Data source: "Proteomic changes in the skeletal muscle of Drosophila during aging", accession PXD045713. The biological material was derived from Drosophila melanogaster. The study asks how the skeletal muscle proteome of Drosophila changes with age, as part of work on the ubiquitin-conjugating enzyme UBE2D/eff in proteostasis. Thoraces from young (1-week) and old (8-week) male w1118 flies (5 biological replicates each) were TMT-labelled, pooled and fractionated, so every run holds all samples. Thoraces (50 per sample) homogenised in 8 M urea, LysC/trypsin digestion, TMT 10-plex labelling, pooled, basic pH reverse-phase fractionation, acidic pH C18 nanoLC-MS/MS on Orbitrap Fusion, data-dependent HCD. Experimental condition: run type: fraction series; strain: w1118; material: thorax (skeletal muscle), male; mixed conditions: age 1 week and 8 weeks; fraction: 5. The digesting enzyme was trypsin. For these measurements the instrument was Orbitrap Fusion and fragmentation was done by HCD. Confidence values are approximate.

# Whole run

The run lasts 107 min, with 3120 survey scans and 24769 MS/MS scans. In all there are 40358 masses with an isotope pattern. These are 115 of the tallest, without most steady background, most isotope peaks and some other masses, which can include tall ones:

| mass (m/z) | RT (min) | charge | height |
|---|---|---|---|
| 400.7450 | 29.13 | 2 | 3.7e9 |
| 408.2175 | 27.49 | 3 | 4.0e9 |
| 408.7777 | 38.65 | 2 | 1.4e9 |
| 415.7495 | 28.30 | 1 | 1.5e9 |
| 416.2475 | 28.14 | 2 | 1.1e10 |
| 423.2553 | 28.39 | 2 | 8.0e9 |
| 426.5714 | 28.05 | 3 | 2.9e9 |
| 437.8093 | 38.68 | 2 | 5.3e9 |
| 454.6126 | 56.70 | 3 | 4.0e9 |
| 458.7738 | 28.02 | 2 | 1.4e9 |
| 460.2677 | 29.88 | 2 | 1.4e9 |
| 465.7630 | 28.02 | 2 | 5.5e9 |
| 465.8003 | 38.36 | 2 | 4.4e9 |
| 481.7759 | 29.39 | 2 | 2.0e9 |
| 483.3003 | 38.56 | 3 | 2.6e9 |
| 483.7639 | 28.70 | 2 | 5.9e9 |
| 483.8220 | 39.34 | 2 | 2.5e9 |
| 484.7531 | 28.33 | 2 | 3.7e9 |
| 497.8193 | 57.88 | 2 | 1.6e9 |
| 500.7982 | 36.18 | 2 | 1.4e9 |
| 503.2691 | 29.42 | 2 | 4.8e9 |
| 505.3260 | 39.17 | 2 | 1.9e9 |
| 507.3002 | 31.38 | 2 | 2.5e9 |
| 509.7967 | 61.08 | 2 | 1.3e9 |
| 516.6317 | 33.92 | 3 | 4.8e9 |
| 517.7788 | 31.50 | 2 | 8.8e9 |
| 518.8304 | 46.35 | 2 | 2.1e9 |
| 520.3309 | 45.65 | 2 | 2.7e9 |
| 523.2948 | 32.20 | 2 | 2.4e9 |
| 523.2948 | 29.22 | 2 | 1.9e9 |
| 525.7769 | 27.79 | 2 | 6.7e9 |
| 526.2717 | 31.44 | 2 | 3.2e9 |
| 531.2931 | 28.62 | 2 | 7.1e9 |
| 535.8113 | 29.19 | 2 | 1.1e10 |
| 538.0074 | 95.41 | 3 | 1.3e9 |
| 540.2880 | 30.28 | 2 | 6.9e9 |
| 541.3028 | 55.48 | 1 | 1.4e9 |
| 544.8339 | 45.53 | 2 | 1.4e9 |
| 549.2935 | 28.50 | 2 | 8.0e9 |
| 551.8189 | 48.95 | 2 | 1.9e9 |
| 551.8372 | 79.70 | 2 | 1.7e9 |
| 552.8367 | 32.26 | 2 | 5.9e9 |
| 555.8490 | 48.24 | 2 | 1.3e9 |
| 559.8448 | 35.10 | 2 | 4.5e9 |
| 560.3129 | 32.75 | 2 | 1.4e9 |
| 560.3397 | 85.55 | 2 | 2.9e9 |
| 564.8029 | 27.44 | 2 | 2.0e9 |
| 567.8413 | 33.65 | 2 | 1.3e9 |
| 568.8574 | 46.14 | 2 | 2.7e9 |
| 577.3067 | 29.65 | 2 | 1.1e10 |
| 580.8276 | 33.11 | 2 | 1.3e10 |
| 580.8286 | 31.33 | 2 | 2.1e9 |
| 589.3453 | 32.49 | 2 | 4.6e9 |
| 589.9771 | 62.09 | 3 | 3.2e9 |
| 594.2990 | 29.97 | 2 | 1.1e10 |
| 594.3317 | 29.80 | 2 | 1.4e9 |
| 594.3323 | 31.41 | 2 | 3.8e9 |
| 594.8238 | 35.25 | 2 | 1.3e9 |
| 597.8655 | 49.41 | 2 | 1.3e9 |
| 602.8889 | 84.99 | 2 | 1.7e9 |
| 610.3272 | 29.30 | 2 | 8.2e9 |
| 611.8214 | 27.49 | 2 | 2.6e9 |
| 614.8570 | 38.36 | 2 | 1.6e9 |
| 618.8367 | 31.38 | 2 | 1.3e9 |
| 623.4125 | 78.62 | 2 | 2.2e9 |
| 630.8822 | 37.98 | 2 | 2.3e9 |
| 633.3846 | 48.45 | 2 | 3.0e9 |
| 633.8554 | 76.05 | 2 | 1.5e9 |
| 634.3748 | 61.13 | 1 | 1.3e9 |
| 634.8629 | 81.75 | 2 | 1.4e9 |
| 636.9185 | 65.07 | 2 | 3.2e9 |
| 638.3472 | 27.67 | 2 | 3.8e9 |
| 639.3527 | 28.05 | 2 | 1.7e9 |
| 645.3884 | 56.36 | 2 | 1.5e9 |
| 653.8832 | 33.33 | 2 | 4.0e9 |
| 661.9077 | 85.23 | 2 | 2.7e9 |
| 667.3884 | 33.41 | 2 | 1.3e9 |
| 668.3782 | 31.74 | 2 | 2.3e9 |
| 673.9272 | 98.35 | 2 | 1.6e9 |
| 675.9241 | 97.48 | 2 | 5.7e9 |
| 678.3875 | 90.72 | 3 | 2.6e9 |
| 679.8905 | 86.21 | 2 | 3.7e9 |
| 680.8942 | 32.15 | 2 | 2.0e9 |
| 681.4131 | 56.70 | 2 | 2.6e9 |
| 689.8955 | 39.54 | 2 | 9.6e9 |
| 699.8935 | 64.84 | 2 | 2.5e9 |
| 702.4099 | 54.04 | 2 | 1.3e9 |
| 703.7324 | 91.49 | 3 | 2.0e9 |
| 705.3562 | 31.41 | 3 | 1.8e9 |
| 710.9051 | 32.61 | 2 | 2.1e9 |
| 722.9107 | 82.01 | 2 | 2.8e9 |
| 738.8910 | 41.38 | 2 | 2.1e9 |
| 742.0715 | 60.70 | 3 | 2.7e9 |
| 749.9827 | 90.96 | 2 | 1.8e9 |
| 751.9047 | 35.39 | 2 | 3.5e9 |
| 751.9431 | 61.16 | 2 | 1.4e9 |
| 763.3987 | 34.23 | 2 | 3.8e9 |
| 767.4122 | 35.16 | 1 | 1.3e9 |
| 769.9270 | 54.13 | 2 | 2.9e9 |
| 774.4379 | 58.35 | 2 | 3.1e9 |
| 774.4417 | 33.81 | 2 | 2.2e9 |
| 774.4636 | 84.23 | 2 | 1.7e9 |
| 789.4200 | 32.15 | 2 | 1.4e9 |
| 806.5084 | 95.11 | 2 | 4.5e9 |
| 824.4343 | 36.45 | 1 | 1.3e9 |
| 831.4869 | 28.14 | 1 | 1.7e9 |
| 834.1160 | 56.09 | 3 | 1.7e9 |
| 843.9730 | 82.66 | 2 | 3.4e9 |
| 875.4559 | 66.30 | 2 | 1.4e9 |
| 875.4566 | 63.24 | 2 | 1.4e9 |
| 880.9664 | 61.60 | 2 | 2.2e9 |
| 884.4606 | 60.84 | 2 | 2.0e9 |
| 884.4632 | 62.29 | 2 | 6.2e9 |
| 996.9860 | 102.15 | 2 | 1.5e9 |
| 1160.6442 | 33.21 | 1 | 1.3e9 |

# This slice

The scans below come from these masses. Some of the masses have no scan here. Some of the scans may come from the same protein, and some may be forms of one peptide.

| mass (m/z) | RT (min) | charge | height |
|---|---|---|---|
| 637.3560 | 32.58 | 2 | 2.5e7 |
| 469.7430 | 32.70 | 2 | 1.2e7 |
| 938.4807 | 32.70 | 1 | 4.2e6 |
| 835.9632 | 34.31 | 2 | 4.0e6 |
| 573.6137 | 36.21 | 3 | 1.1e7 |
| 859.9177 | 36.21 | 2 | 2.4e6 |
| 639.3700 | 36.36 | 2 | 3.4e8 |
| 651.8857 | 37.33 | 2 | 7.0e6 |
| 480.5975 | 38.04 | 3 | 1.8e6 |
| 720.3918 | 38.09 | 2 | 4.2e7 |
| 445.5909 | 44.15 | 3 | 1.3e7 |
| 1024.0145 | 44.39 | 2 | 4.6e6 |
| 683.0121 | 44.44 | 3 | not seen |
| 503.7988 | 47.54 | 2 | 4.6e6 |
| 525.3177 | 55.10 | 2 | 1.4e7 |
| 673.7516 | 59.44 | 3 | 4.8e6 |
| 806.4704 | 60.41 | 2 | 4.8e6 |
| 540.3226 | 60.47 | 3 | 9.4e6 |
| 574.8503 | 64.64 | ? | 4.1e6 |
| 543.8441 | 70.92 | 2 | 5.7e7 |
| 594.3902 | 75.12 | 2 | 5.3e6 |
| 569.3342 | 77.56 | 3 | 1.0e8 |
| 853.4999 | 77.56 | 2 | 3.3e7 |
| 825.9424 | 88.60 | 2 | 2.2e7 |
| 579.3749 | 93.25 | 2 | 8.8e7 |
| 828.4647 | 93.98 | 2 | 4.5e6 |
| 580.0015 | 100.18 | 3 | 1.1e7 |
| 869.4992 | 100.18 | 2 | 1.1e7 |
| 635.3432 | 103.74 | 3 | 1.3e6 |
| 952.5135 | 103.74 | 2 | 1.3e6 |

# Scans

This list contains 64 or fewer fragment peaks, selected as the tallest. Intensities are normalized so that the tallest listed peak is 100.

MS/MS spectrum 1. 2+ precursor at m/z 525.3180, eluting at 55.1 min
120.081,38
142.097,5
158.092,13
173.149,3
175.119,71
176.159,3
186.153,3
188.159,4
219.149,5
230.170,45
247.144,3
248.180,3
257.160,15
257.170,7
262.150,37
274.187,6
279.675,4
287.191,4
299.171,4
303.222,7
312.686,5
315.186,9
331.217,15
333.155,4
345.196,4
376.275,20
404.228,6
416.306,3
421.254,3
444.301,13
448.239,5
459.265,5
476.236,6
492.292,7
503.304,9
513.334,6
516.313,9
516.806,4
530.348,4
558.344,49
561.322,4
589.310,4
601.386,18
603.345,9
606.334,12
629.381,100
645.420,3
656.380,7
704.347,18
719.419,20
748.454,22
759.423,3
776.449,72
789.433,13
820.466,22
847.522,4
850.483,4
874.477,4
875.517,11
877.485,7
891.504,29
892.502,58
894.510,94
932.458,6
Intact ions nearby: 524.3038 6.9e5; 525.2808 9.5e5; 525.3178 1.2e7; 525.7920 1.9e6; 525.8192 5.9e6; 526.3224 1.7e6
Ranking:
  [+229.1629]-TLNAFVR, 0.99
Peak annotations: y1 (175.12) | y2 (274.19) | y3 (421.25) | y4 (492.29) | y5 (606.33) | y6 (719.42) | b1 (331.22) | b2 (444.30) | b3 (558.34) | b4 (629.38) | b5 (776.45) | b6 (875.52) | y1-NH3 (158.09) | y2-NH3 (257.16) | y3-NH3 (404.23) | y5-NH3 (589.31) | b5-NH3 (759.42) | a1 (303.22) | a2 (416.31) | a3 (530.35) | a4 (601.39) | a5 (748.45) | a6 (847.52) | parent-H2O^2 (516.31) | parent-NH3^2 (516.81) | internal FV-CO (219.15) | internal FV (247.14) | internal LNA (299.17) | internal NAF (333.16) | Imm-F (120.08) | tag ion (230.17)

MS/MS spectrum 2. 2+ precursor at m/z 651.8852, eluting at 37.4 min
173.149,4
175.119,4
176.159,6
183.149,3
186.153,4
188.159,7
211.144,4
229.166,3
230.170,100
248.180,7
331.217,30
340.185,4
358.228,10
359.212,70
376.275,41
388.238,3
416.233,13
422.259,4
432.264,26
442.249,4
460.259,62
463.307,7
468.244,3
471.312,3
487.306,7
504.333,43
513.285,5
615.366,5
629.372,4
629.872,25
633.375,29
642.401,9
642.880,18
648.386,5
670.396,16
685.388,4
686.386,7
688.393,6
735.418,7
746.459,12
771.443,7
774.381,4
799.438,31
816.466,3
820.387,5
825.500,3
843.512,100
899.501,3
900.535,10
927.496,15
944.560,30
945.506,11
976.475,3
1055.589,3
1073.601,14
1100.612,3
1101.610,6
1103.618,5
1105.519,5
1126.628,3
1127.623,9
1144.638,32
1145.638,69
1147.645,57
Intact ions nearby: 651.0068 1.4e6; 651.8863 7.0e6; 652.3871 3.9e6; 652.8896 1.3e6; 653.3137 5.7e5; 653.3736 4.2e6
Ranking:
  [+229.1629]-ETPLEQK[+229.1629], 0.99
Peak annotations: y1 (376.28) | y2 (504.33) | y3 (633.38) | y4 (746.46) | y5 (843.51) | y5^2 (422.26) | y6 (944.56) | b1 (359.21) | b2 (460.26) | b4 (670.40) | b5 (799.44) | b6 (927.50) | y2-NH3 (487.31) | y3-H2O (615.37) | y5-H2O (825.50) | b2-H2O (442.25) | a1 (331.22) | a2 (432.26) | a4 (642.40) | a5 (771.44) | a6 (899.50) | parent-H2O^2 (642.88) | internal PL-CO (183.15) | internal PL (211.14) | internal PLE (340.19) | internal PLEQ (468.24) | tag ion (230.17)

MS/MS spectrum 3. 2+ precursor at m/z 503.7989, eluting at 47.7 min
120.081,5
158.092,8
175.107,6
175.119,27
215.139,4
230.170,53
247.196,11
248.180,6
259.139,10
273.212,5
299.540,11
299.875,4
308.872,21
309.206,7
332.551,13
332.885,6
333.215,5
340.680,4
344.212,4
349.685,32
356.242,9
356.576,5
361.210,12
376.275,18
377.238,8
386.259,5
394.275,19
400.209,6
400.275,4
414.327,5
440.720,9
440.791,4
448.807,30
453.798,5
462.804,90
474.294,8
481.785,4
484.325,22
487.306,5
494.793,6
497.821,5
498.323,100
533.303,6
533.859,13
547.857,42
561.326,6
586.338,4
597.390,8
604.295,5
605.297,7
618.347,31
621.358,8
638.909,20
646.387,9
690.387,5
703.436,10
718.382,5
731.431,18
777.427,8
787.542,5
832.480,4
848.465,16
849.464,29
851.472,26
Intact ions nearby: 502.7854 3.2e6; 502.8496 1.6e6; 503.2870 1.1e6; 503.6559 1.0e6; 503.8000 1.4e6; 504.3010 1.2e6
Ranking:
  [+229.1629]-MISGLTR, 0.98
Peak annotations: y1 (175.12) | y5 (533.30) | y6 (646.39) | b1 (361.21) | b2 (474.29) | b3 (561.33) | b4 (618.35) | b5 (731.43) | b6 (832.48) | y1-NH3 (158.09) | y2-NH3 (259.14) | a1 (333.22) | a5 (703.44) | parent-H2O^2 (494.79) | tag ion (230.17)

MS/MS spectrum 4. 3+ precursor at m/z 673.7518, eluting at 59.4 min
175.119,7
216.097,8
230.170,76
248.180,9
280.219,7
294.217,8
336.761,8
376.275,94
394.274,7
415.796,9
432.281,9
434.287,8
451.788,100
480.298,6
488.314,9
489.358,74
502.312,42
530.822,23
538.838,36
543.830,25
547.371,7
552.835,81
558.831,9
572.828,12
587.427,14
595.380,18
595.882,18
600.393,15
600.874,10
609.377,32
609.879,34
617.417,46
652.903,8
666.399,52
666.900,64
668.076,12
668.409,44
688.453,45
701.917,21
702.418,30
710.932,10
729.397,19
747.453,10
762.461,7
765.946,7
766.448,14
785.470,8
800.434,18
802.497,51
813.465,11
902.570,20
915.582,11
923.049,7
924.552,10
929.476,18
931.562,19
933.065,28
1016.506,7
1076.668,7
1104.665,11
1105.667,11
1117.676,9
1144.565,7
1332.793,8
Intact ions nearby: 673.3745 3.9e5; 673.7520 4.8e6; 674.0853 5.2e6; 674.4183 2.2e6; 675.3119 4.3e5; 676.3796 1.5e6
Ranking:
  [+229.1629]-K[+229.1629]LSDTTLNAQLK[+229.1629], 0.99
Peak annotations: y1 (376.28) | y2 (489.36) | y3 (617.42) | y4 (688.45) | y5 (802.50) | y6 (915.58) | y8 (1117.68) | b1 (587.43) | b1^2 (294.22) | b3^2 (394.27) | b4 (902.57) | b4^2 (451.79) | b5^2 (502.31) | b6 (1104.67) | b6^2 (552.84) | b7^2 (609.38) | b8^2 (666.40) | b9^2 (701.92) | b10^2 (765.95) | y3-NH3 (600.39) | y5-NH3 (785.47) | b6-H2O^2 (543.83) | a6 (1076.67) | parent-NH3^3 (668.08) | tag ion (230.17) | b7^2 13C (609.88) | b8^2 13C (666.90) | b9^2 13C (702.42) | b6 13C (1105.67)

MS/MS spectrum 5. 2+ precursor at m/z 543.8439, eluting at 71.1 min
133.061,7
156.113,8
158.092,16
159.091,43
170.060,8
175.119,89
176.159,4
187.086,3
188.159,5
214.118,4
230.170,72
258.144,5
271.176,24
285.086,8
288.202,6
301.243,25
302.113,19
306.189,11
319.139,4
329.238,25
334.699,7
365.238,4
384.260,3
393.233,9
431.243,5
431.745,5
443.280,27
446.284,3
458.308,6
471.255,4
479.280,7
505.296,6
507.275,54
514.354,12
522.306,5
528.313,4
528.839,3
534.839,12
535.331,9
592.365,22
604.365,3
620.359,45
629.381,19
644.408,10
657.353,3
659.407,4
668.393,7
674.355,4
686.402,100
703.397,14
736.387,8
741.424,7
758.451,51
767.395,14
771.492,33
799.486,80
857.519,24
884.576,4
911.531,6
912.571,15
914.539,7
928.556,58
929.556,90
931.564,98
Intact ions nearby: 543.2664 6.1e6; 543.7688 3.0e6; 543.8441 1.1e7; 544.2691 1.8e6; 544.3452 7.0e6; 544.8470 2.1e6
Ranking:
  [+229.1629]-VNVSGLLR, 0.99
Peak annotations: y1 (175.12) | y2 (288.20) | y4 (458.31) | y6 (644.41) | y7 (758.45) | b1 (329.24) | b2 (443.28) | b4 (629.38) | b5 (686.40) | b6 (799.49) | b7 (912.57) | y1-NH3 (158.09) | y2-NH3 (271.18) | y3-NH3 (384.26) | y5-NH3 (528.31) | y7-NH3 (741.42) | b5-H2O (668.39) | a1 (301.24) | a3 (514.35) | a6 (771.49) | a7 (884.58) | parent-H2O^2 (534.84) | parent-NH3^2 (535.33) | internal NV (214.12) | internal SGL (258.14) | tag ion (230.17)

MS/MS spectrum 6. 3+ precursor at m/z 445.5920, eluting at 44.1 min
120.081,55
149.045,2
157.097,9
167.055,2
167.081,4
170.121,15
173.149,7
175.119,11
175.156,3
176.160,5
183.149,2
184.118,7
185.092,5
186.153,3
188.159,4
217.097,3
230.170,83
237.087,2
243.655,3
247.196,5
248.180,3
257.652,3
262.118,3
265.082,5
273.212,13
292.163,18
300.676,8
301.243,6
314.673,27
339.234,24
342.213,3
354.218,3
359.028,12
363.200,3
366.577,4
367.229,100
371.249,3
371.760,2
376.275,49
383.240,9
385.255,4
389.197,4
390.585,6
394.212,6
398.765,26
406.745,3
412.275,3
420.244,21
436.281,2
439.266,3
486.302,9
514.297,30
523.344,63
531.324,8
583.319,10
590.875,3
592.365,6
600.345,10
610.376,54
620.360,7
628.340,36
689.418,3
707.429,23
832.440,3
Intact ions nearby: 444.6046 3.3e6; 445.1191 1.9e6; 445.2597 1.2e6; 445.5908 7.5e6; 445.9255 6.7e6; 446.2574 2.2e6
Ranking:
  [+229.1629]-HFNPSFK[+229.1629], 0.99
Peak annotations: y1 (376.28) | y2 (523.34) | y3 (610.38) | y4 (707.43) | y4^2 (354.22) | b1 (367.23) | b1^2 (184.12) | b2 (514.30) | b2^2 (257.65) | b3 (628.34) | b3^2 (314.67) | b4^2 (363.20) | y3-H2O (592.37) | y4-H2O (689.42) | a1 (339.23) | a2 (486.30) | a3 (600.35) | internal PS-CO (157.10) | internal PS-H2O (167.08) | internal PS (185.09) | internal FN (262.12) | Imm-F (120.08) | tag ion (230.17)

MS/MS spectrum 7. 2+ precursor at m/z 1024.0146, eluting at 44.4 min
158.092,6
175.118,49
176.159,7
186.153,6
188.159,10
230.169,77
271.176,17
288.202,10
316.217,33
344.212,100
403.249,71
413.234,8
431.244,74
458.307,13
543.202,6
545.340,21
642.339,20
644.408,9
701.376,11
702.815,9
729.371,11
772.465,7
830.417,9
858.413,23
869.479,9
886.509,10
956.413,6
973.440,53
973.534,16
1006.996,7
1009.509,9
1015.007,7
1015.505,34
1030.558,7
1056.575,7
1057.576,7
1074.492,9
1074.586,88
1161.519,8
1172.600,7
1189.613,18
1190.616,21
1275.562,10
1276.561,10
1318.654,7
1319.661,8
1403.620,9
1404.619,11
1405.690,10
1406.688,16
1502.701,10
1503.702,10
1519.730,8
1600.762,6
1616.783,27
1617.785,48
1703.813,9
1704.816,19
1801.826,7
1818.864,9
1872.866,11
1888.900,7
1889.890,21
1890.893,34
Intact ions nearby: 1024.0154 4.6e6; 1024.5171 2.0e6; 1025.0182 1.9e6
Ranking:
  [+229.1629]-NSPNSEDTSNQVSGILR, 0.99
Peak annotations: y1 (175.12) | y2 (288.20) | y4 (458.31) | y5 (545.34) | y6 (644.41) | y7 (772.47) | y8 (886.51) | y9 (973.53) | y10 (1074.59) | y11 (1189.61) | y12 (1318.65) | y13 (1405.69) | y14 (1519.73) | y15 (1616.78) | y16 (1703.81) | b1 (344.21) | b2 (431.24) | b4 (642.34) | b5 (729.37) | b6 (858.41) | b7 (973.44) | b8 (1074.49) | b9 (1161.52) | b10 (1275.56) | b11 (1403.62) | b12 (1502.70) | y1-NH3 (158.09) | y2-NH3 (271.18) | y8-NH3 (869.48) | y10-H2O (1056.58) | b2-H2O (413.23) | b7-NH3 (956.41) | a1 (316.22) | a2 (403.25) | a5 (701.38) | a6 (830.42) | parent-H2O^2 (1015.01) | parent-NH3^2 (1015.51) | internal PNSED (543.20) | tag ion (230.17) | y10-H2O 13C (1057.58) | y11 13C (1190.62) | b10 13C (1276.56) | y12 13C (1319.66) | b11 13C (1404.62) | y13 13C (1406.69) | b12 13C (1503.70) | y15 13C (1617.79) | y16 13C (1704.82)

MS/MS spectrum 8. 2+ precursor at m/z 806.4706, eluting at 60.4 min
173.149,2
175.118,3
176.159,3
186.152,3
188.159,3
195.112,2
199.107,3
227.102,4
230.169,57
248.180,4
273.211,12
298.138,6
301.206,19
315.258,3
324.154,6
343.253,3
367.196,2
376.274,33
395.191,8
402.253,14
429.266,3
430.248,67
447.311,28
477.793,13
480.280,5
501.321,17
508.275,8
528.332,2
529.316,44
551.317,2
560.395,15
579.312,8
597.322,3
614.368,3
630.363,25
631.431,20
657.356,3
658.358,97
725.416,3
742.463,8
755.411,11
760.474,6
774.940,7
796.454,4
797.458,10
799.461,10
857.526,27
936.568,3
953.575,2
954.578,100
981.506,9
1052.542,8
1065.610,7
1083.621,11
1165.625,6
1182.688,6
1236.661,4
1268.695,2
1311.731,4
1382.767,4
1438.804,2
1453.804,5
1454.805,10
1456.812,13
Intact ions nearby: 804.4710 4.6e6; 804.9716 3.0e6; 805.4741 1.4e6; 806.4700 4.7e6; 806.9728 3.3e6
Ranking:
  [+229.1629]-AEVEPPEALAK[+229.1629], 0.99
Peak annotations: y1 (376.27) | y2 (447.31) | y3 (560.40) | y4 (631.43) | y5 (760.47) | y6 (857.53) | y6^2 (429.27) | y7 (954.58) | y7^2 (477.79) | y8 (1083.62) | y9 (1182.69) | y10 (1311.73) | b1 (301.21) | b2 (430.25) | b3 (529.32) | b4 (658.36) | b5 (755.41) | b7 (981.51) | b8 (1052.54) | b9 (1165.63) | b10 (1236.66) | y5-H2O (742.46) | y7-H2O (936.57) | y8-H2O (1065.61) | a1 (273.21) | a2 (402.25) | a3 (501.32) | a4 (630.36) | parent-H2O^2 (797.46) | internal PP (195.11) | internal EP-CO (199.11) | internal EP (227.10) | internal PEA (298.14) | internal EPP (324.15) | internal PPEA (395.19) | internal PPEAL (508.28) | internal PPEALA (579.31) | tag ion (230.17)

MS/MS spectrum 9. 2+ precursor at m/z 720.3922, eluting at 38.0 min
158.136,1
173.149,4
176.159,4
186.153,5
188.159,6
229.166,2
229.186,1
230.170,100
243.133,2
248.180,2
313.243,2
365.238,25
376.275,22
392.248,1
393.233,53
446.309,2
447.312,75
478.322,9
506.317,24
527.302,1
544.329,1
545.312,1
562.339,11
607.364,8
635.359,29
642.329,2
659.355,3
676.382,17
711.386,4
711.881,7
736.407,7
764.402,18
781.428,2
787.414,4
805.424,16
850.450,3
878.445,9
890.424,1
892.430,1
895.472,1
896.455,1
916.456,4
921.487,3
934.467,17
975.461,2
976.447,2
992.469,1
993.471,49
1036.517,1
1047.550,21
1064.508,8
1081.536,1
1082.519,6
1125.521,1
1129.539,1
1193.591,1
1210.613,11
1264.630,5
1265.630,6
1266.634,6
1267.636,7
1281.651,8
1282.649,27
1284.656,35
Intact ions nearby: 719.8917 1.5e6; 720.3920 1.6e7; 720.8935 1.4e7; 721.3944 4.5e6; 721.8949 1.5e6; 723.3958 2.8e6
Ranking:
  [+229.1629]-YLEENDAK[+229.1629], 0.99
Peak annotations: y1 (376.28) | y2 (447.31) | y3 (562.34) | y4 (676.38) | y5 (805.42) | y6 (934.47) | y7 (1047.55) | b1 (393.23) | b2 (506.32) | b3 (635.36) | b4 (764.40) | b5 (878.45) | b6 (993.47) | b7 (1064.51) | y3-H2O (544.33) | y3-NH3 (545.31) | y4-NH3 (659.36) | y5-H2O (787.41) | y6-H2O (916.46) | b6-H2O (975.46) | b6-NH3 (976.45) | a1 (365.24) | a2 (478.32) | a3 (607.36) | a4 (736.41) | a5 (850.45) | a7 (1036.52) | parent-H2O^2 (711.39) | parent-NH3^2 (711.88) | internal LE (243.13) | tag ion (230.17)

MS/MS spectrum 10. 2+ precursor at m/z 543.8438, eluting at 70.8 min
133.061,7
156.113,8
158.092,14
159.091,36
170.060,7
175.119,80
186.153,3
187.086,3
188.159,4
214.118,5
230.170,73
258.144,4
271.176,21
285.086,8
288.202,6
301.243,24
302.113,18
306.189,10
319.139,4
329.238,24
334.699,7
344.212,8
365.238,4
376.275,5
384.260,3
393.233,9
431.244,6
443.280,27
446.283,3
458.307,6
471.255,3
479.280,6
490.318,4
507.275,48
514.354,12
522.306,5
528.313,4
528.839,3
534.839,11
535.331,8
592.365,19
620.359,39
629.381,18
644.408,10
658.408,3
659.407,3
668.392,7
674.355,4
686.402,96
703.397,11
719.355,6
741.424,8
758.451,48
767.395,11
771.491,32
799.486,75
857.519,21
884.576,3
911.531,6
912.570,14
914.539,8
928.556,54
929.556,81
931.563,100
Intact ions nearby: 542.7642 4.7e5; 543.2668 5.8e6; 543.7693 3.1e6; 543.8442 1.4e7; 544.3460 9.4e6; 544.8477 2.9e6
The same precursor as scan 5 and at about the same time. The peaks in common include that scan's b5, b6, b7, y1, y2, y4, y6 and y7.
Ranking:
  [+229.1629]-VNVSGLLR, 0.99
Peak annotations: y1 (175.12) | y2 (288.20) | y4 (458.31) | y6 (644.41) | y7 (758.45) | b1 (329.24) | b2 (443.28) | b4 (629.38) | b5 (686.40) | b6 (799.49) | b7 (912.57) | y1-NH3 (158.09) | y2-NH3 (271.18) | y3-NH3 (384.26) | y5-NH3 (528.31) | y7-NH3 (741.42) | b5-H2O (668.39) | a1 (301.24) | a3 (514.35) | a5 (658.41) | a6 (771.49) | a7 (884.58) | parent-H2O^2 (534.84) | parent-NH3^2 (535.33) | internal NV (214.12) | internal SGL (258.14) | tag ion (230.17)

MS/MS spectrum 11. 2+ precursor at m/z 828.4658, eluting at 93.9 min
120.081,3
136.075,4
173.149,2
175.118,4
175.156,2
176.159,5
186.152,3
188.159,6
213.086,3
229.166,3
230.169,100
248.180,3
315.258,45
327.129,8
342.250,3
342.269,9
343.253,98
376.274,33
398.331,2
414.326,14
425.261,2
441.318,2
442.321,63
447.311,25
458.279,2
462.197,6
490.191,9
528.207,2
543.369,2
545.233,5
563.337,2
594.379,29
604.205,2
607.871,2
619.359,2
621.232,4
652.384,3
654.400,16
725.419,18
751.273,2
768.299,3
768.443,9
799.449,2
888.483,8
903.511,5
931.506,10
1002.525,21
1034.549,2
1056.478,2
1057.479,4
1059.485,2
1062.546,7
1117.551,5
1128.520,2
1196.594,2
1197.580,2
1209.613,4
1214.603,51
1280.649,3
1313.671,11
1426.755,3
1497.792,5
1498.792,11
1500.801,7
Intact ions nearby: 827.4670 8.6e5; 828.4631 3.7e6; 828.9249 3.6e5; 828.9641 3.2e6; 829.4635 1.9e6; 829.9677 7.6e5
Ranking:
  [+229.1629]-IVPDNYMFAK[+229.1629], 0.99
Peak annotations: y1 (376.27) | y2 (447.31) | y3 (594.38) | y4 (725.42) | y5 (888.48) | y6 (1002.53) | y7 (1117.55) | y8 (1214.60) | y9 (1313.67) | b1 (343.25) | b2 (442.32) | b4 (654.40) | b5 (768.44) | b6 (931.51) | b7 (1062.55) | b8 (1209.61) | b9 (1280.65) | y8-H2O (1196.59) | y8-NH3 (1197.58) | a1 (315.26) | a2 (414.33) | a6 (903.51) | a7 (1034.55) | internal PD (213.09) | internal PDN (327.13) | internal PDNY (490.19) | internal PDNYM (621.23) | internal PDNYMF (768.30) | Imm-F (120.08) | Imm-Y (136.08) | tag ion (230.17)

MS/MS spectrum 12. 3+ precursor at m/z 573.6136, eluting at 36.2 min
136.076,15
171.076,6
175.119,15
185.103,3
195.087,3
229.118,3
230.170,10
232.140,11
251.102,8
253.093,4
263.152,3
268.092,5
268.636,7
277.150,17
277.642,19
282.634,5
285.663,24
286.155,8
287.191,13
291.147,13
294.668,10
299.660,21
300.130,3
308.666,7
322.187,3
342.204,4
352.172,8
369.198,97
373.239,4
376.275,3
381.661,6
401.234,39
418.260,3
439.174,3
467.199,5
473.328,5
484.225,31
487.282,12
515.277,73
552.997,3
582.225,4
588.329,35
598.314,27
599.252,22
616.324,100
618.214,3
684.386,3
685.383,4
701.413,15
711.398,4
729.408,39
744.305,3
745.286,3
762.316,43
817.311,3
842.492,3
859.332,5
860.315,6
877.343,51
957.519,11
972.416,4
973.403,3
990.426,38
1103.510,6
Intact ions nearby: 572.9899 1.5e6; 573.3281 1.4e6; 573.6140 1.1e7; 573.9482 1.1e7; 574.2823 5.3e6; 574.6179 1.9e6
Ranking:
  [+229.1629]-GNNTLLDYDDHGR, 0.99
Peak annotations: y1 (175.12) | y2 (232.14) | y3 (369.20) | y3^2 (185.10) | y4 (484.23) | y5 (599.25) | y5^2 (300.13) | y6 (762.32) | y6^2 (381.66) | y7 (877.34) | y7^2 (439.17) | y8 (990.43) | y9 (1103.51) | b1 (287.19) | b2 (401.23) | b3 (515.28) | b4 (616.32) | b5 (729.41) | b6 (842.49) | b7 (957.52) | y3-NH3 (352.17) | y4-NH3 (467.20) | y5-NH3 (582.23) | y6-H2O (744.31) | y6-NH3 (745.29) | y7-H2O (859.33) | y7-NH3 (860.32) | y8-H2O (972.42) | y8-NH3 (973.40) | b4-H2O (598.31) | b5-H2O (711.40) | a2 (373.24) | a3 (487.28) | a4 (588.33) | a5 (701.41) | internal HG (195.09) | internal LD (229.12) | internal DH (253.09) | internal LLD (342.20) | Imm-Y (136.08) | tag ion (230.17)

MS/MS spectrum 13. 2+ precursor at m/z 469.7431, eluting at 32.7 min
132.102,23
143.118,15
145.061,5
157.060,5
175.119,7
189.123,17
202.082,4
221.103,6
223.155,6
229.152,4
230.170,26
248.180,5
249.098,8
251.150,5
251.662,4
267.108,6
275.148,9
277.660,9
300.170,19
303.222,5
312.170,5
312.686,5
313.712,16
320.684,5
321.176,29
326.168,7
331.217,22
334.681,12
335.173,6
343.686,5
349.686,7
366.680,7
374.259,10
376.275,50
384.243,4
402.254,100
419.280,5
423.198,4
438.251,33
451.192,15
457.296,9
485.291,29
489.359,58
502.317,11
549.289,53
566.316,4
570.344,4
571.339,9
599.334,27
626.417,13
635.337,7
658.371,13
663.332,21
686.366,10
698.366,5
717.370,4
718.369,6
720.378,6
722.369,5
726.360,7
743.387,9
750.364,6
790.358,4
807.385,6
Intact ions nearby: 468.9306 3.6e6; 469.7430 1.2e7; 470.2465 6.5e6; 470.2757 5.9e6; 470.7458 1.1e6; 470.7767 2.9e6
Ranking:
  [+229.1629]-TAM[+15.9949]NSGL, 0.99
Peak annotations: y1 (132.10) | y2 (189.12) | b1 (331.22) | b2 (402.25) | b3 (549.29) | b4 (663.33) | b5 (750.36) | b6 (807.39) | b2-H2O (384.24) | b3-CH4SO (485.29) | b4-CH4SO (599.33) | b5-CH4SO (686.37) | b6-CH4SO (743.39) | b6-NH3 (790.36) | a1 (303.22) | a2 (374.26) | a4 (635.34) | a5 (722.37) | tag ion (230.17)

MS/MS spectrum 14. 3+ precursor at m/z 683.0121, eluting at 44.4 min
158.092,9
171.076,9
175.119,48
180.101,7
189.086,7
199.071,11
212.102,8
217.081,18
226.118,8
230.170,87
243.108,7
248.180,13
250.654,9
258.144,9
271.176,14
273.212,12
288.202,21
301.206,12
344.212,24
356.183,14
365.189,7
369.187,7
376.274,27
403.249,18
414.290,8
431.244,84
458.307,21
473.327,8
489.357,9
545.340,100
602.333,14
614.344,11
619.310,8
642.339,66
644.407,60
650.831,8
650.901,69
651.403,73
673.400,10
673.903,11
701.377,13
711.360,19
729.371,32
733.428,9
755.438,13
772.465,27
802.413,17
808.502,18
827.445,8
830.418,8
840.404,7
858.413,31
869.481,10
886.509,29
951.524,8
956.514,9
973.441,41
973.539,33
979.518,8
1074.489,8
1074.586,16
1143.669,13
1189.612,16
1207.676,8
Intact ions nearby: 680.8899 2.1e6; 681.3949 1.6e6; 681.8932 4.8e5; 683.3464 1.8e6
Same neutral mass as scan 7, in a different charge state and at about the same time. Shared peaks include scan 7's y4, y5, y6, y7, y8, y9, y10 and y11.
Ranking:
  [+229.1629]-NSPNSEDTSNQVSGILR, 0.99
Peak annotations: y1 (175.12) | y2 (288.20) | y4 (458.31) | y5 (545.34) | y6 (644.41) | y7 (772.47) | y8 (886.51) | y9 (973.54) | y10 (1074.59) | y11 (1189.61) | b1 (344.21) | b2 (431.24) | b4 (642.34) | b5 (729.37) | b6 (858.41) | b7 (973.44) | b8 (1074.49) | y1-NH3 (158.09) | y2-NH3 (271.18) | y7-NH3 (755.44) | y8-NH3 (869.48) | y9-NH3 (956.51) | y12-H2O^2 (650.83) | b5-H2O (711.36) | b6-H2O (840.40) | a2 (403.25) | a4 (614.34) | a5 (701.38) | a6 (830.42) | internal TS-H2O (171.08) | internal TS (189.09) | internal SE-H2O (199.07) | internal PN (212.10) | internal SE (217.08) | internal NQ (243.11) | internal SGI (258.14) | tag ion (230.17)

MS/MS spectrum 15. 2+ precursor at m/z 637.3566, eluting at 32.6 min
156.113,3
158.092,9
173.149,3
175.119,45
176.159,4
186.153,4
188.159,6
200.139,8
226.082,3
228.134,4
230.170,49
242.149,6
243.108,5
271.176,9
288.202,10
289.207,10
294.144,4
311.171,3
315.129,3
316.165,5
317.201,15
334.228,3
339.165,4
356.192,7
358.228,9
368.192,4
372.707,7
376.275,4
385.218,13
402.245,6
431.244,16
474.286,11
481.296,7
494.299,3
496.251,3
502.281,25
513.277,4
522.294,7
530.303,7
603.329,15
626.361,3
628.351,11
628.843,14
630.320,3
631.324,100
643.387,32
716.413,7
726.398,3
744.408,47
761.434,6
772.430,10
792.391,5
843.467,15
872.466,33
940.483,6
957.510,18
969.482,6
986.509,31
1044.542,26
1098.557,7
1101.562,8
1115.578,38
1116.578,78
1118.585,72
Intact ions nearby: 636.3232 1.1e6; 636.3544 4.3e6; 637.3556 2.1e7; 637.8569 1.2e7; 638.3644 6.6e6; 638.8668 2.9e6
Ranking:
  [+229.1629]-SNAELQNIR, 0.99
Peak annotations: y1 (175.12) | y2 (288.20) | y3 (402.25) | y4 (530.30) | y5 (643.39) | y6 (772.43) | y7 (843.47) | y8 (957.51) | b1 (317.20) | b2 (431.24) | b3 (502.28) | b4 (631.32) | b5 (744.41) | b6 (872.47) | b7 (986.51) | y1-NH3 (158.09) | y2-NH3 (271.18) | y3-NH3 (385.22) | y4-NH3 (513.28) | y5-NH3 (626.36) | y8-NH3 (940.48) | b5-H2O (726.40) | b7-NH3 (969.48) | a1 (289.21) | a3 (474.29) | a4 (603.33) | a5 (716.41) | parent-H2O^2 (628.35) | parent-NH3^2 (628.84) | internal NI-CO (200.14) | internal NI (228.13) | internal LQ (242.15) | internal QN (243.11) | internal NAE (315.13) | internal LQN (356.19) | tag ion (230.17)

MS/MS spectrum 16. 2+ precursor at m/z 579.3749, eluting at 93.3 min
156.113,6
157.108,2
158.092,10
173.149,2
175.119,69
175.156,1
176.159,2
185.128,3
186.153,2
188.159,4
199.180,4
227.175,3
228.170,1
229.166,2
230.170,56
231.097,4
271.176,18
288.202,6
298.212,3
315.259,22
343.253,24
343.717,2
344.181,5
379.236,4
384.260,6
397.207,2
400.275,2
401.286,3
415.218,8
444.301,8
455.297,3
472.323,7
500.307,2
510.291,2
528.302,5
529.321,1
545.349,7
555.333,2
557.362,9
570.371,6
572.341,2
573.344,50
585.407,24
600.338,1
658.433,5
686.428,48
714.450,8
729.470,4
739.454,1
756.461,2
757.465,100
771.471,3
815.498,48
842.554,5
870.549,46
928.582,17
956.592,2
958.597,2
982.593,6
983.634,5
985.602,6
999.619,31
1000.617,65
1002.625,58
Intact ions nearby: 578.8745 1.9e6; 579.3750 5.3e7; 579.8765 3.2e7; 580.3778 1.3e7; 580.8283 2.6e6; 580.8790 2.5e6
Ranking:
  [+229.1629]-ITEIALLR, 0.99
Peak annotations: y1 (175.12) | y2 (288.20) | y3 (401.29) | y4 (472.32) | y5 (585.41) | y6 (714.45) | y7 (815.50) | b1 (343.25) | b2 (444.30) | b3 (573.34) | b4 (686.43) | b5 (757.47) | b6 (870.55) | b7 (983.63) | y1-H2O (157.11) | y1-NH3 (158.09) | y2-NH3 (271.18) | y3-NH3 (384.26) | y4-NH3 (455.30) | b3-H2O (555.33) | b5-H2O (739.45) | a1 (315.26) | a3 (545.35) | a4 (658.43) | a5 (729.47) | a6 (842.55) | parent-H2O^2 (570.37) | internal IA (185.13) | internal LL-CO (199.18) | internal LL (227.18) | internal TE (231.10) | internal IAL (298.21) | internal TEI (344.18) | internal TEIA (415.22) | tag ion (230.17)

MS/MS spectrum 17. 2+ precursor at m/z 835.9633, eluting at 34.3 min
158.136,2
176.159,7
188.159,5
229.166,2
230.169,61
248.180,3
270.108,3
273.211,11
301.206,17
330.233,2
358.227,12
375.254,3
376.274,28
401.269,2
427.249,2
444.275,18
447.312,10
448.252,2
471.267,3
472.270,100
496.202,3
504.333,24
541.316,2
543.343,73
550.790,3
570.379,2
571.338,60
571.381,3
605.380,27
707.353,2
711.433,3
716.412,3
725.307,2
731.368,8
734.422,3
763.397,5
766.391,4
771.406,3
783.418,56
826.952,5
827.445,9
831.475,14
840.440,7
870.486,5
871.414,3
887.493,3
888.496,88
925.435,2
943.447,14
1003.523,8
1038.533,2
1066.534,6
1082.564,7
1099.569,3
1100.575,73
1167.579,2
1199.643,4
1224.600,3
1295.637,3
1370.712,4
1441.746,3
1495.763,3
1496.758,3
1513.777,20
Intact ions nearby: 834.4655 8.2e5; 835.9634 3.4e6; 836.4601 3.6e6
Ranking:
  [+229.1629]-AGNVPDGPETGAK[+229.1629], 0.90
Peak annotations: y1 (376.27) | y2 (447.31) | y3 (504.33) | y4 (605.38) | y5 (734.42) | y6 (831.48) | y7 (888.50) | y8 (1003.52) | y9 (1100.58) | y9^2 (550.79) | y10 (1199.64) | y12 (1370.71) | b1 (301.21) | b2 (358.23) | b3 (472.27) | b4 (571.34) | b6 (783.42) | b7 (840.44) | b9 (1066.53) | b10 (1167.58) | b11 (1224.60) | b12 (1295.64) | y5-H2O (716.41) | y7-H2O (870.49) | y9-H2O (1082.56) | b6-NH3 (766.39) | a1 (273.21) | a2 (330.23) | a3 (444.28) | a4 (543.34) | a9 (1038.53) | parent-H2O^2 (826.95) | parent-NH3^2 (827.45) | internal PDG (270.11) | internal PDGPE (496.20) | tag ion (230.17)

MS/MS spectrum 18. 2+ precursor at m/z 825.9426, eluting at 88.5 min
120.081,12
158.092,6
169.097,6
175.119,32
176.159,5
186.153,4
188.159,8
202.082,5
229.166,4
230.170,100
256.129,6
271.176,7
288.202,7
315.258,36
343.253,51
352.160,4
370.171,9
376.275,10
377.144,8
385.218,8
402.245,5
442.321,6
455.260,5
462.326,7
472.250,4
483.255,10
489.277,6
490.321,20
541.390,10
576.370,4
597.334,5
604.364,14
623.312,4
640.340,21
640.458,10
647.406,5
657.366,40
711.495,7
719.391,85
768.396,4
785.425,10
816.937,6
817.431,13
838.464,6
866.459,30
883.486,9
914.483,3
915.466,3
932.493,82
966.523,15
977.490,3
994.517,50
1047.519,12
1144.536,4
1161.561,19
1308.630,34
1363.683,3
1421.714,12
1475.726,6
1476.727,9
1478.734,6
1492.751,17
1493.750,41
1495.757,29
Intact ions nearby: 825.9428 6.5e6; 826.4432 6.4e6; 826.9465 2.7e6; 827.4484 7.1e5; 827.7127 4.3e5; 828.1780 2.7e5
Ranking:
  [+229.1629]-LFNDFQPASNLR, 0.99
Peak annotations: y1 (175.12) | y2 (288.20) | y3 (402.25) | y4 (489.28) | y6 (657.37) | y7 (785.43) | y8 (932.49) | y9 (1047.52) | y10 (1161.56) | y11 (1308.63) | b1 (343.25) | b2 (490.32) | b3 (604.36) | b4 (719.39) | b5 (866.46) | b6 (994.52) | b10 (1363.68) | y1-NH3 (158.09) | y2-NH3 (271.18) | y3-NH3 (385.22) | y4-NH3 (472.25) | y6-NH3 (640.34) | y7-NH3 (768.40) | y8-H2O (914.48) | y8-NH3 (915.47) | y10-NH3 (1144.54) | b6-NH3 (977.49) | a1 (315.26) | a2 (462.33) | a3 (576.37) | a5 (838.46) | a6 (966.52) | parent-H2O^2 (816.94) | parent-NH3^2 (817.43) | internal PA (169.10) | internal SN (202.08) | internal PAS (256.13) | internal PASN (370.17) | internal FND (377.14) | internal PASNL (483.26) | Imm-F (120.08) | tag ion (230.17)

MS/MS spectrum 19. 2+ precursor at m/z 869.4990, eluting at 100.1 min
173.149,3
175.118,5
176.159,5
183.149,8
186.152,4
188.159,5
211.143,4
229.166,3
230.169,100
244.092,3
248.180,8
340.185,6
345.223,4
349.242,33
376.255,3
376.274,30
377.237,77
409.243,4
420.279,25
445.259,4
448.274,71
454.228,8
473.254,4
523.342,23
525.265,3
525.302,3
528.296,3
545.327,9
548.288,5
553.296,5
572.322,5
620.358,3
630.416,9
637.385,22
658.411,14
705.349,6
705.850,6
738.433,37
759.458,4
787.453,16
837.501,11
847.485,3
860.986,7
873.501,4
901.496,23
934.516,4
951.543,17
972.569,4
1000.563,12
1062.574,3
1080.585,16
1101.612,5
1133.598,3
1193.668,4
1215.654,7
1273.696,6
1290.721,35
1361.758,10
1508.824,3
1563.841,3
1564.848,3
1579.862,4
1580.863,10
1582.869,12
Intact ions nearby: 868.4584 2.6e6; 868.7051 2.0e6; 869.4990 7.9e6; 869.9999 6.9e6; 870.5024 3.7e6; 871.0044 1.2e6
Ranking:
  [+229.1629]-FAPIENVTNFK[+229.1629], 0.99
Peak annotations: y1 (376.27) | y2 (523.34) | y3 (637.39) | y4 (738.43) | y5 (837.50) | y6 (951.54) | y7 (1080.59) | y8 (1193.67) | y9 (1290.72) | y10 (1361.76) | b1 (377.24) | b2 (448.27) | b3 (545.33) | b4 (658.41) | b5 (787.45) | b6 (901.50) | b7 (1000.56) | b8 (1101.61) | b9 (1215.65) | y3-NH3 (620.36) | y6-NH3 (934.52) | y7-H2O (1062.57) | y9-NH3 (1273.70) | a1 (349.24) | a2 (420.28) | a4 (630.42) | a5 (759.46) | a6 (873.50) | a7 (972.57) | parent-NH3^2 (860.99) | internal PI-CO (183.15) | internal PI (211.14) | internal EN (244.09) | internal PIE (340.19) | internal PIEN (454.23) | internal PIENV (553.30) | tag ion (230.17)

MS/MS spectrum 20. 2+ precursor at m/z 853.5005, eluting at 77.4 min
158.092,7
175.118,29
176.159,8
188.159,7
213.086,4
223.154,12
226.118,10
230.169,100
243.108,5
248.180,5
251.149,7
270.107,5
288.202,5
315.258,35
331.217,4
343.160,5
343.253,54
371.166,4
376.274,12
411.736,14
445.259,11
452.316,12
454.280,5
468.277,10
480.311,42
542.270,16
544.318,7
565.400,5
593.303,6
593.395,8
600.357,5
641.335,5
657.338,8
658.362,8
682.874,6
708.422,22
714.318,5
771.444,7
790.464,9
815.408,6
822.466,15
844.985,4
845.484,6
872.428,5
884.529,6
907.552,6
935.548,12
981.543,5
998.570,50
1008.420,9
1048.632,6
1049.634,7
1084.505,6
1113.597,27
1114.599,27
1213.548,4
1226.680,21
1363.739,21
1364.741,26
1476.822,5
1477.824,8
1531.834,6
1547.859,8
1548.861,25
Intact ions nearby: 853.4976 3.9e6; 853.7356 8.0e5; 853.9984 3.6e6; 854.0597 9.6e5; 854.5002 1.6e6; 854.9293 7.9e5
Ranking:
  [+229.1629]-LHIDNLINQQLR, 0.99
Peak annotations: y1 (175.12) | y2 (288.20) | y4 (544.32) | y5 (658.36) | y6 (771.44) | y7 (884.53) | y8 (998.57) | y9 (1113.60) | y10 (1226.68) | y11 (1363.74) | b1 (343.25) | b2 (480.31) | b3 (593.40) | b4 (708.42) | b5 (822.47) | b6 (935.55) | b6^2 (468.28) | b7 (1048.63) | y1-NH3 (158.09) | y5-NH3 (641.34) | y8-NH3 (981.54) | a1 (315.26) | a2 (452.32) | a3 (565.40) | a6 (907.55) | parent-NH3^2 (844.99) | internal HI-CO (223.15) | internal NQ (243.11) | internal HI (251.15) | internal IDN (343.16) | internal NQQ (371.17) | tag ion (230.17) | parent-NH3^2 13C (845.48) | b7 13C (1049.63) | y9 13C (1114.60) | y11 13C (1364.74)

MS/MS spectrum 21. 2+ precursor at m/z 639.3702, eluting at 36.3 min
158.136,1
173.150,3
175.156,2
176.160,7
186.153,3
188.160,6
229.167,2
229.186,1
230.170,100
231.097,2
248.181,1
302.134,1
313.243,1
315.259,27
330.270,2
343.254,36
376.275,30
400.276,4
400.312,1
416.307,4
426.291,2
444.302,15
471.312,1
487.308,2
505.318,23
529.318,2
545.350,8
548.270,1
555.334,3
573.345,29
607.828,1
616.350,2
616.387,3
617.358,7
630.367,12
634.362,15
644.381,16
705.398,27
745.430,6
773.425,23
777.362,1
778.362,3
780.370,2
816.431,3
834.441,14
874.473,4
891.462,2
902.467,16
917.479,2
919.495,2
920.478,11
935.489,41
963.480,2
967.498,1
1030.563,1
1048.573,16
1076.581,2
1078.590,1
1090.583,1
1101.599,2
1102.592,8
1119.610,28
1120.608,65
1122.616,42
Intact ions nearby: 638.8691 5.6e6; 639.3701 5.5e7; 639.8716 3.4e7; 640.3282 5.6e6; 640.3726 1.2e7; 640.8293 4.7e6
Ranking:
  [+229.1629]-LTEAEEK[+229.1629], 0.65
Peak annotations: y1 (376.28) | y2 (505.32) | y3 (634.36) | y4 (705.40) | y5 (834.44) | y6 (935.49) | b1 (343.25) | b2 (444.30) | b3 (573.35) | b4 (644.38) | b5 (773.43) | b6 (902.47) | y2-H2O (487.31) | y3-H2O (616.35) | y5-H2O (816.43) | y6-H2O (917.48) | b2-H2O (426.29) | b3-H2O (555.33) | a1 (315.26) | a2 (416.31) | a3 (545.35) | a4 (616.39) | a5 (745.43) | a6 (874.47) | parent-H2O^2 (630.37) | internal TE (231.10) | internal TEA (302.13) | tag ion (230.17)

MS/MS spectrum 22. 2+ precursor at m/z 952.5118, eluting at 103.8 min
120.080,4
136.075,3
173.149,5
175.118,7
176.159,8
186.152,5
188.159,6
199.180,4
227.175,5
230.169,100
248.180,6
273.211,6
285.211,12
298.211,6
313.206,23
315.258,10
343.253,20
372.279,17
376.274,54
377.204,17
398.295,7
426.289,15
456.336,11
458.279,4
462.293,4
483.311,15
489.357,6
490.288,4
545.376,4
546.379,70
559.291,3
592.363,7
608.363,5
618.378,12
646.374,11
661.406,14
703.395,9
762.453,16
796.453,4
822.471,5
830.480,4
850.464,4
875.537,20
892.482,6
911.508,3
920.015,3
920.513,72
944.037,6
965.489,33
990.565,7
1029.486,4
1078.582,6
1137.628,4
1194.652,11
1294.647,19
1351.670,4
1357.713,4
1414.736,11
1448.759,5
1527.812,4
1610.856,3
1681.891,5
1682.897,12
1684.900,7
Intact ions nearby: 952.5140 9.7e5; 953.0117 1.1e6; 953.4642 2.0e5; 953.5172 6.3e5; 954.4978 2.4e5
Ranking:
  [+229.1629]-M[+15.9949]IGYGFDITDGLK[+229.1629], 0.99
Peak annotations: y1 (376.27) | y2 (489.36) | y3 (546.38) | y4 (661.41) | y5 (762.45) | y6 (875.54) | y7 (990.57) | y8 (1137.63) | y9 (1194.65) | y10 (1357.71) | y11 (1414.74) | y12 (1527.81) | b1 (377.20) | b2 (490.29) | b7 (1029.49) | b2-CH4SO (426.29) | b3-CH4SO (483.31) | b4-CH4SO (646.37) | b5-CH4SO (703.40) | b6-CH4SO (850.46) | b7-CH4SO (965.49) | b10-CH4SO (1294.65) | b11-CH4SO (1351.67) | a2 (462.29) | parent-CH4SO^2 (920.51) | Imm-F (120.08) | Imm-Y (136.08) | tag ion (230.17)

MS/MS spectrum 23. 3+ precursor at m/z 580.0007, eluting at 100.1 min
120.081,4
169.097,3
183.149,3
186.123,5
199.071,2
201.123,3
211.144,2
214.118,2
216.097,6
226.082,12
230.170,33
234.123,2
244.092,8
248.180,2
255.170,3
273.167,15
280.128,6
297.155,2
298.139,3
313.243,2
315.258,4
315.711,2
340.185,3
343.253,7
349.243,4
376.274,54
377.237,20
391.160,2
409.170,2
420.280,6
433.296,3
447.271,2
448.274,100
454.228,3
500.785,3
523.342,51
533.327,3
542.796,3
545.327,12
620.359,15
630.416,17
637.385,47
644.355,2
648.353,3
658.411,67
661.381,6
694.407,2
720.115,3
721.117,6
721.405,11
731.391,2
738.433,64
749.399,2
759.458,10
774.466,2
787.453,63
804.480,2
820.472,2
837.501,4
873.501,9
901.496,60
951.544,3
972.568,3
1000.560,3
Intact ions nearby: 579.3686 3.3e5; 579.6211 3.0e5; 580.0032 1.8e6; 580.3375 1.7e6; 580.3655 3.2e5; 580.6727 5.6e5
Same neutral mass as scan 19, at another charge and at about the same time. Recurring here: that scan's b6, b7, y1, y2, y3, y4, y5 and y6.
Ranking:
  [+229.1629]-FAPIENVTNFK[+229.1629], 0.99
Peak annotations: y1 (376.27) | y2 (523.34) | y3 (637.39) | y4 (738.43) | y5 (837.50) | y6 (951.54) | b1 (377.24) | b2 (448.27) | b3 (545.33) | b4 (658.41) | b5 (787.45) | b6 (901.50) | b7 (1000.56) | y3-NH3 (620.36) | y4-NH3 (721.41) | y5-NH3 (820.47) | a1 (349.24) | a2 (420.28) | a4 (630.42) | a5 (759.46) | a6 (873.50) | a7 (972.57) | internal AP (169.10) | internal PI-CO (183.15) | internal NV-CO (186.12) | internal VT (201.12) | internal PI (211.14) | internal NV (214.12) | internal TN (216.10) | internal EN-H2O (226.08) | internal EN (244.09) | internal PIE (340.19) | internal PIEN (454.23) | Imm-F (120.08) | tag ion (230.17)

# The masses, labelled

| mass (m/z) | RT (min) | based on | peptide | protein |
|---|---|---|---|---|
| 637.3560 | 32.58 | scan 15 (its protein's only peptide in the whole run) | [+229.1629]-SNAELQNIR | Mgtor (rests on one peptide) |
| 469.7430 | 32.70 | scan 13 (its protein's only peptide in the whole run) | [+229.1629]-TAM[+15.9949]NSGL | MIP13748p (C9QP73) (rests on one peptide) |
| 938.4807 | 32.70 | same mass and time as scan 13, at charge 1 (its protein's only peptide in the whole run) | [+229.1629]-TAM[+15.9949]NSGL | MIP13748p (C9QP73) (rests on one peptide) |
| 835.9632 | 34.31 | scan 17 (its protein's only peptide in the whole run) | [+229.1629]-AGNVPDGPETGAK[+229.1629] | Acp32CD (rests on one peptide) |
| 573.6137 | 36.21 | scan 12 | [+229.1629]-GNNTLLDYDDHGR | Sgip1 |
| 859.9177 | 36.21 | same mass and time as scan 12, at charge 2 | [+229.1629]-GNNTLLDYDDHGR | Sgip1 |
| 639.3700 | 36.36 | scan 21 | [+229.1629]-LTEAEEK[+229.1629] (uncertain) | - |
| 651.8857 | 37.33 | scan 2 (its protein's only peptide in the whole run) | [+229.1629]-ETPLEQK[+229.1629] | CG15099 (rests on one peptide) |
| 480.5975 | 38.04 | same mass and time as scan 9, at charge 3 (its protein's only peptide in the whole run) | [+229.1629]-YLEENDAK[+229.1629] | Peroxin-19 (H0RND5) (rests on one peptide) |
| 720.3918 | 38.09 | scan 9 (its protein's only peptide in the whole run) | [+229.1629]-YLEENDAK[+229.1629] | Peroxin-19 (H0RND5) (rests on one peptide) |
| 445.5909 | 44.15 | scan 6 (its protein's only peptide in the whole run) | [+229.1629]-HFNPSFK[+229.1629] | Cyp313a1 (rests on one peptide) |
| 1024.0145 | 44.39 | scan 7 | [+229.1629]-NSPNSEDTSNQVSGILR | Sgip1 |
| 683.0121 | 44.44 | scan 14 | [+229.1629]-NSPNSEDTSNQVSGILR | Sgip1 |
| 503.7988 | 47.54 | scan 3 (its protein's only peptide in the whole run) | [+229.1629]-MISGLTR | Nup205 (rests on one peptide) |
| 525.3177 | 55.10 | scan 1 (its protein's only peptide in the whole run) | [+229.1629]-TLNAFVR | GatA (rests on one peptide) |
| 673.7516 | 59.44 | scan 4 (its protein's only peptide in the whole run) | [+229.1629]-K[+229.1629]LSDTTLNAQLK[+229.1629] | Naam (rests on one peptide) |
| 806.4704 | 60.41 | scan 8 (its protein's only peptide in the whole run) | [+229.1629]-AEVEPPEALAK[+229.1629] | Dus2 (rests on one peptide) |
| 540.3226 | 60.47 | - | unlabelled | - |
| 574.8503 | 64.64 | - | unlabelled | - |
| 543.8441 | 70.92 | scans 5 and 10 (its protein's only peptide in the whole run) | [+229.1629]-VNVSGLLR | CG7639 (rests on one peptide) |
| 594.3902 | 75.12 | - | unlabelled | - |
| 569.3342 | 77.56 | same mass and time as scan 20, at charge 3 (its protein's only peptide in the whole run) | [+229.1629]-LHIDNLINQQLR | Tig (rests on one peptide) |
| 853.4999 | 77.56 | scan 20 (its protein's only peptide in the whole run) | [+229.1629]-LHIDNLINQQLR | Tig (rests on one peptide) |
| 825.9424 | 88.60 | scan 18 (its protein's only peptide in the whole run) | [+229.1629]-LFNDFQPASNLR | anon-EST:Posey268 (rests on one peptide) |
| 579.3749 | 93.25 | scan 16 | [+229.1629]-ITEIALLR | PhKgamma |
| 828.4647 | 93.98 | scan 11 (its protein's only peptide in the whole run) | [+229.1629]-IVPDNYMFAK[+229.1629] | Nop56 (rests on one peptide) |
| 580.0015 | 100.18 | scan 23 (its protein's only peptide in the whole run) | [+229.1629]-FAPIENVTNFK[+229.1629] | alpha-Est10 (rests on one peptide) |
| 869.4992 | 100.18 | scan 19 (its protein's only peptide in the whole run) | [+229.1629]-FAPIENVTNFK[+229.1629] | alpha-Est10 (rests on one peptide) |
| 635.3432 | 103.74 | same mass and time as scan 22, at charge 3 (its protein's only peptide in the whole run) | [+229.1629]-M[+15.9949]IGYGFDITDGLK[+229.1629] | nes (rests on one peptide) |
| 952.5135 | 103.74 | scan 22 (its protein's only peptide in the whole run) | [+229.1629]-M[+15.9949]IGYGFDITDGLK[+229.1629] | nes (rests on one peptide) |

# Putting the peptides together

- Scans 7, 12 and 14: 2 peptides of Uncharacterized protein, isoform A (Sgip1, Q9VHC4). These scans cover residues 451-467 and 501-513 of its 1133 residues.